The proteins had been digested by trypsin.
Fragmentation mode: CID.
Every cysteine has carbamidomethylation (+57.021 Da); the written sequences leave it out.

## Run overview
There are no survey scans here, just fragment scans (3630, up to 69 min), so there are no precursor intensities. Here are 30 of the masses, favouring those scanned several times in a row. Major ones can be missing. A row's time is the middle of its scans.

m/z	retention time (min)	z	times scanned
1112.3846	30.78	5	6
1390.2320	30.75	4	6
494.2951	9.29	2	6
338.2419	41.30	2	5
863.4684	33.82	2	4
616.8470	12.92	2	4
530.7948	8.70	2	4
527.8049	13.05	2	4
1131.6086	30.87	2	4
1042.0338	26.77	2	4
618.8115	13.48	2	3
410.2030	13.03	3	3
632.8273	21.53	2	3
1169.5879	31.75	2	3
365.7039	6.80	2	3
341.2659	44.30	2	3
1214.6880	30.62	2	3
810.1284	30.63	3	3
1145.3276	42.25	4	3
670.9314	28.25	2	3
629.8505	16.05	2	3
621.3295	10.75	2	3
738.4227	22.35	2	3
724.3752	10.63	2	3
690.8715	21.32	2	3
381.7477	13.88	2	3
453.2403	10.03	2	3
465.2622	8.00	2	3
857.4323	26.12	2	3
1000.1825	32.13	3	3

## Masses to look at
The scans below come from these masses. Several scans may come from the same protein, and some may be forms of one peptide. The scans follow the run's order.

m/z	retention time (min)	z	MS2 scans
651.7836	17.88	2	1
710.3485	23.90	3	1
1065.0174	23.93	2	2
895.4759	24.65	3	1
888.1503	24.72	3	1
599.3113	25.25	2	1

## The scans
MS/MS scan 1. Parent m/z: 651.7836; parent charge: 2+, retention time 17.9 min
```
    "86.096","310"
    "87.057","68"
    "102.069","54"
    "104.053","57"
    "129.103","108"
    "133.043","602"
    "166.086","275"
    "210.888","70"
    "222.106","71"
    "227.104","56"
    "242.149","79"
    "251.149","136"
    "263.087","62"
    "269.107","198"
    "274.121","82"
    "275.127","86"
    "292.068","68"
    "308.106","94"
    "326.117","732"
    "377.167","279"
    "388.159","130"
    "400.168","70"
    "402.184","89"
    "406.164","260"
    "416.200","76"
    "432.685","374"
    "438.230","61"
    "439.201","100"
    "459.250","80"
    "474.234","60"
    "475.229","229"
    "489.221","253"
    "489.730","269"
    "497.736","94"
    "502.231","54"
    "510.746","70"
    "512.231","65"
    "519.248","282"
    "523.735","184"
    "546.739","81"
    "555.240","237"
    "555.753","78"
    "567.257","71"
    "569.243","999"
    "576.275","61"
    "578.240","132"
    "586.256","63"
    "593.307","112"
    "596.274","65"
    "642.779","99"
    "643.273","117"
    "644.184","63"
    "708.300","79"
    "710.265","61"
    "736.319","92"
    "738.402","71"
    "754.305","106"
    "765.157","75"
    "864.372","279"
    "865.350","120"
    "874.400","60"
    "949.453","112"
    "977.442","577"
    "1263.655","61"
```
Annotated peaks: 166.086 y1 +F, 326.117 y2 +C, 439.201 y3 +L, 567.257 y4 +Q, 586.256 y9²⁺, 269.107 b2 +MH, 406.164 b3 +H, 519.248 b4 +I, 576.275 b5 +G, 864.372 b7 +CQ, 432.685 b7²⁺, 977.442 b8 +L, 489.221 b8²⁺, 569.243 b9²⁺ +C, 308.106 y2-H2O, 710.265 y5-NH3, 388.159 b3-H2O, 949.453 a8, 642.779 precursor-H2O²⁺, 643.273 precursor-NH3²⁺, 242.149 internal-QL, 251.149 internal-HI, 274.121 internal-LC, 275.127 internal-HH, 402.184 internal-CQL, 86.096 imm. L/I, 104.053 imm. M, 133.043 imm. C(cam)
Hits:
* MHHIGCQLCF: 99%

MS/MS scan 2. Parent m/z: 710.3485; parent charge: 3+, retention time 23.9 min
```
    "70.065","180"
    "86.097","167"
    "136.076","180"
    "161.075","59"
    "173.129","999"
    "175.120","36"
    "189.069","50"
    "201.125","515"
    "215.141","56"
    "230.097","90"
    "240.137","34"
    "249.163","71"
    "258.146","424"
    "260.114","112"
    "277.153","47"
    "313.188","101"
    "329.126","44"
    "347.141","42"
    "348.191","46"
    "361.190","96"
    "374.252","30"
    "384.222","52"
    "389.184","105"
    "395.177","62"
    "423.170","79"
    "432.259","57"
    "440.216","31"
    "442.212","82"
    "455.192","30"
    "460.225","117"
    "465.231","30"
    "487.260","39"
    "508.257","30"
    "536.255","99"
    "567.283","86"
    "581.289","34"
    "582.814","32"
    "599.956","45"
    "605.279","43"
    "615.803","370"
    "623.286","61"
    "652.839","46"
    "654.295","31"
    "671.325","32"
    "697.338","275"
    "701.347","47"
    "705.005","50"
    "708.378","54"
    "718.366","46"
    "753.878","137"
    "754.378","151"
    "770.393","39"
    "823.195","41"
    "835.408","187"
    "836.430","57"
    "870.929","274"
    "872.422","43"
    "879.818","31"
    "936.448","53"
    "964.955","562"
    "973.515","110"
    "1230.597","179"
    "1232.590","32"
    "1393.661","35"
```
Annotated peaks: 175.120 y1 +R, 432.259 y3 +KE, 973.515 y8, 487.260 y8²⁺, 567.283 y9²⁺ +C, 1230.597 y10 +P, 615.803 y10²⁺, 1393.661 y11 +Y, 697.338 y11²⁺, 753.878 y12²⁺ +I, 835.408 y13²⁺ +Y, 870.929 y14²⁺ +A, 936.448 y15²⁺ +M, 964.955 y16²⁺ +G, 201.125 b2 +SI, 258.146 b3 +G, 389.184 b4 +M, 460.225 b5 +A, 623.286 b6 +Y, 240.137 b3-H2O, 442.212 b5-H2O, 605.279 b6-H2O, 718.366 b7-H2O, 173.129 a2, 361.190 a4, 161.075 internal-GM-CO, 189.069 internal-GM, 249.163 internal-YI-CO, 277.153 internal-YI, 348.191 internal-AYI, 423.170 internal-GMAY, 440.216 internal-YIY, 70.065 imm. P, 86.097 imm. L/I, 136.076 imm. Y, 754.378 y12²⁺+i
Hits:
* SIGMAYIYPCPVDVMKER: 99%

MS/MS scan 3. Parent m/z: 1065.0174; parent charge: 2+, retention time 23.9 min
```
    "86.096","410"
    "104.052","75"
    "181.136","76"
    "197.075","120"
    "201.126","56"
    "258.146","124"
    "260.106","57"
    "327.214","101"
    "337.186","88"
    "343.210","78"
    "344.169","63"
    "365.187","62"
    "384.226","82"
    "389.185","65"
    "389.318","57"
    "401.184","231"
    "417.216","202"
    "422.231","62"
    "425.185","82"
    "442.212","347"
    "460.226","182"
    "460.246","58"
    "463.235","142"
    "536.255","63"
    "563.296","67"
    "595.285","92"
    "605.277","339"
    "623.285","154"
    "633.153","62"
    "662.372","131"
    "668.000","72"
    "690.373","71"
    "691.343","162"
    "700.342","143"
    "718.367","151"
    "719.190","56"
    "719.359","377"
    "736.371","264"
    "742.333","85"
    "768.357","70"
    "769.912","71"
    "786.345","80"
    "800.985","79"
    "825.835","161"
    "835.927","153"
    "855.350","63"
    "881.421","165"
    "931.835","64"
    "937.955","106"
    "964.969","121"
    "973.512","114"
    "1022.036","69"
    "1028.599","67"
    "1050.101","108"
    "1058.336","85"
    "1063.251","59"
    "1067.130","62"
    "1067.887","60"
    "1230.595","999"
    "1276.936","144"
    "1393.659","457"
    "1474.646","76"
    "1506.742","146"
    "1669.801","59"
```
The same neutral mass as scan 2, in a different charge state and at about the same time. The peaks in common include that scan's b2, b3, b4, b5, b6, y8, y10 and y11.
Annotated peaks: 563.296 y4, 662.372 y5 +V, 973.512 y8 +PVD, 1230.595 y10 +PC, 1393.659 y11 +Y, 1506.742 y12 +I, 1669.801 y13 +Y, 201.126 b2 +SI, 258.146 b3 +G, 389.185 b4 +M, 460.226 b5 +A, 623.285 b6 +Y, 736.371 b7 +I, 442.212 b5-H2O, 605.277 b6-H2O, 718.367 b7-H2O, 881.421 b8-H2O, 260.106 internal-GMA, 86.096 imm. L/I, 104.052 imm. M
Hits:
* SIGMAYIYPCPVDVMKER: 99%

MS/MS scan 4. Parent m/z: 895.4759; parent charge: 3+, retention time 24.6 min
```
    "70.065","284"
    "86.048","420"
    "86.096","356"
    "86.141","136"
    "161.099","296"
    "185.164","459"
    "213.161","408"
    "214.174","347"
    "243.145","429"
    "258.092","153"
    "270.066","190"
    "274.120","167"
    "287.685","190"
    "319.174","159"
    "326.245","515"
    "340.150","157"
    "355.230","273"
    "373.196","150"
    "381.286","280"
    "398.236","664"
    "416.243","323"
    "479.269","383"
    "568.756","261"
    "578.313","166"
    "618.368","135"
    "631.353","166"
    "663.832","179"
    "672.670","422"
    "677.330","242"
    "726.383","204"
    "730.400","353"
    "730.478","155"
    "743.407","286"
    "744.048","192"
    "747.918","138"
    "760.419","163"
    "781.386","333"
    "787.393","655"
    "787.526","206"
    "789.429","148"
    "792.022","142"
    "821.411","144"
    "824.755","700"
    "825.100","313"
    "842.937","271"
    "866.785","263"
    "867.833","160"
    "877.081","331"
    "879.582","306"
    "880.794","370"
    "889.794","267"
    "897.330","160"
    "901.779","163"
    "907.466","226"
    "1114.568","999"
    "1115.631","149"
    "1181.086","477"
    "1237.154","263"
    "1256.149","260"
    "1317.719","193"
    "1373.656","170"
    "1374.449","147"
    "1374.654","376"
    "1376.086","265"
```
Annotated peaks: 319.174 y3 +GSR, 631.353 y6 +IQA, 1114.568 y20²⁺, 824.755 y22³⁺ +LM, 213.161 b2 +IV, 326.245 b3 +L, 185.164 a2, 889.794 precursor-NH3³⁺, 70.065 imm. P, 86.096 imm. L/I
Hits:
* IVLMPVHTDADIDKIQLEIQAGSR, carrying a sodium ion in place of a proton (+21.982 Da) at an undetermined site: 40%

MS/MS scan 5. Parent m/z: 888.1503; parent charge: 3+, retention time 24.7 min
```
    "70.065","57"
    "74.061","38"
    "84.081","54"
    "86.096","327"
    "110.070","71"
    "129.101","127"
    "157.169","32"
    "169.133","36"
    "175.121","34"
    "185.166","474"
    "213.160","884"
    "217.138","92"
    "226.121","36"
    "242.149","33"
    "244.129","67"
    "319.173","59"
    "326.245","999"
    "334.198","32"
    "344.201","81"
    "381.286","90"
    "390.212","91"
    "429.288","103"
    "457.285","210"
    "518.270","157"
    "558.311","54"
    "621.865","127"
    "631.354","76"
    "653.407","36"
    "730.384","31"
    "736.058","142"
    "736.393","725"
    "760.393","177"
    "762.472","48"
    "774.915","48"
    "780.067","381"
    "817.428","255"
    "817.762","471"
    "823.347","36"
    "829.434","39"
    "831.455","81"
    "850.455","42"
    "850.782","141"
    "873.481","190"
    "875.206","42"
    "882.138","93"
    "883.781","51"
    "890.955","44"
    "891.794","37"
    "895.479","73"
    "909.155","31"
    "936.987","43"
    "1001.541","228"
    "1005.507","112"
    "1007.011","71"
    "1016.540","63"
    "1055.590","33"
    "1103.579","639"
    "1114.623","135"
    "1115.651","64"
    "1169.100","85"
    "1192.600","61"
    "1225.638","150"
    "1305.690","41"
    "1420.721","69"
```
Annotated peaks: 175.121 y1 +R, 319.173 y3 +GS, 390.212 y4 +A, 518.270 y5 +Q, 631.354 y6 +I, 760.393 y7 +E, 873.481 y8 +L, 1001.541 y9 +Q, 1114.623 y10 +I, 621.865 y11²⁺ +K, 936.987 y17²⁺, 1005.507 y18²⁺ +H, 1103.579 y20²⁺ +PV, 1169.100 y21²⁺ +M, 1225.638 y22²⁺ +L, 817.428 y22³⁺, 850.455 y23³⁺ +V, 213.160 b2 +IV, 326.245 b3 +L, 457.285 b4 +M, 653.407 b6 +PV, 1192.600 b11, 1305.690 b12 +I, 1420.721 b13 +D, 774.915 b14²⁺ +K, 831.455 b15²⁺ +I, 895.479 b16²⁺ +Q, 1016.540 b18²⁺ +LE, 185.166 a2, 429.288 a4, 882.138 precursor-H2O³⁺, 242.149 internal-IQ, 244.129 internal-DK, 344.201 internal-VLM, 70.065 imm. P, 74.061 imm. T, 84.081 imm. K-NH3, 86.096 imm. L/I, 110.070 imm. H, 817.762 y22³⁺+i
Hits:
* IVLMPVHTDADIDKIQLEIQAGSR: 99%

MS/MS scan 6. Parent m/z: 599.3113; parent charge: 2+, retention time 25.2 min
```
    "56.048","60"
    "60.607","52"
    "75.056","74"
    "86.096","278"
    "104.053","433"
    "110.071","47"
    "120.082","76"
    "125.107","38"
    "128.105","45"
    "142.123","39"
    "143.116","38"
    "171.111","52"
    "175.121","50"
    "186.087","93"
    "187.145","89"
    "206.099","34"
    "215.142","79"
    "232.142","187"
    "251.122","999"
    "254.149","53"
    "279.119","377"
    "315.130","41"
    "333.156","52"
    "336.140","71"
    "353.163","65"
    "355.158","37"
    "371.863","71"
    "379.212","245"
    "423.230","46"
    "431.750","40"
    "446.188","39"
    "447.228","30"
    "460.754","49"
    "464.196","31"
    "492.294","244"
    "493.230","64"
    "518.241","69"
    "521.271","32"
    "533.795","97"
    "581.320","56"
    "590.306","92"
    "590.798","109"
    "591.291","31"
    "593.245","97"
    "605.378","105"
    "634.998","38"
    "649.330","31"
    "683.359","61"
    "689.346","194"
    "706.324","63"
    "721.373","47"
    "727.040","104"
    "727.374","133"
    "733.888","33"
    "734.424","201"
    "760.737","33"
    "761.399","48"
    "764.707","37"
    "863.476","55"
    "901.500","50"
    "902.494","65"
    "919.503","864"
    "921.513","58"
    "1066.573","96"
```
Annotated peaks: 175.121 y1 +R, 232.142 y2 +G, 379.212 y3 +F, 492.294 y4 +L, 605.378 y5 +L, 734.424 y6 +E, 431.750 y7²⁺ +Q, 919.503 y8 +G, 1066.573 y9 +F, 533.795 y9²⁺, 279.119 b2 +MF, 336.140 b3 +G, 464.196 b4 +Q, 593.245 b5 +E, 706.324 b6 +L, 423.230 y7-NH3²⁺, 901.500 y8-H2O, 902.494 y8-NH3, 446.188 b4-H2O, 251.122 a2, 590.306 precursor-H2O²⁺, 590.798 precursor-NH3²⁺, 186.087 internal-GQ, 315.130 internal-GQE, 333.156 internal-FGQ, 86.096 imm. L/I, 104.053 imm. M, 120.082 imm. F
Hits:
* MFGQELLFGR: 99%

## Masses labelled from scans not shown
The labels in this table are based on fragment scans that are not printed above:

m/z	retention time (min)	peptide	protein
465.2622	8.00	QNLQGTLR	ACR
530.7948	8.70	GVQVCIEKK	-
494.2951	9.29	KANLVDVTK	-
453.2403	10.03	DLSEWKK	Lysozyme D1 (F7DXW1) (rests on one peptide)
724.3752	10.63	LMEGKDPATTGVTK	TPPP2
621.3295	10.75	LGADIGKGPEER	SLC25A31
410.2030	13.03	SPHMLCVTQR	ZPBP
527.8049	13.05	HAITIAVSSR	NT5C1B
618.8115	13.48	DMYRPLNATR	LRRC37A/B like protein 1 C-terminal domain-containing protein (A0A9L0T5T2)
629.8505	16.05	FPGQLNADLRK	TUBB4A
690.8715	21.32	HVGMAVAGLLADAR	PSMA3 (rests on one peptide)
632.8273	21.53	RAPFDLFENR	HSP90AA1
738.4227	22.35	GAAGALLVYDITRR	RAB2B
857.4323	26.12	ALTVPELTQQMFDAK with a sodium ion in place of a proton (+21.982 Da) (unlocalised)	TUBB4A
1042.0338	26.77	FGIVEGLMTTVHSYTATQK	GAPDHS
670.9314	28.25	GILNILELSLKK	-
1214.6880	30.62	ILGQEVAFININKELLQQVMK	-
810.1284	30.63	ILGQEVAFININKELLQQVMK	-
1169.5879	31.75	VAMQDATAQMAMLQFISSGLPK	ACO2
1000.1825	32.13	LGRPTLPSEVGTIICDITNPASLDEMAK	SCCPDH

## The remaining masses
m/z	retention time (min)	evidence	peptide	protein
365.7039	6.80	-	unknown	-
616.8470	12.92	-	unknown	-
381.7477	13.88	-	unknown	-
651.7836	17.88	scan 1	MHHIGCQLCF	-
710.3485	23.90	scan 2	SIGMAYIYPCPVDVMKER	-
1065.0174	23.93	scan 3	SIGMAYIYPCPVDVMKER	-
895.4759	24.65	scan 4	IVLMPVHTDADIDKIQLEIQAGSR plus a sodium ion in place of a proton (+21.982 Da), site not determined (only a guess)	-
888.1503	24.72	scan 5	IVLMPVHTDADIDKIQLEIQAGSR	-
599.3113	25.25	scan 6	MFGQELLFGR	-
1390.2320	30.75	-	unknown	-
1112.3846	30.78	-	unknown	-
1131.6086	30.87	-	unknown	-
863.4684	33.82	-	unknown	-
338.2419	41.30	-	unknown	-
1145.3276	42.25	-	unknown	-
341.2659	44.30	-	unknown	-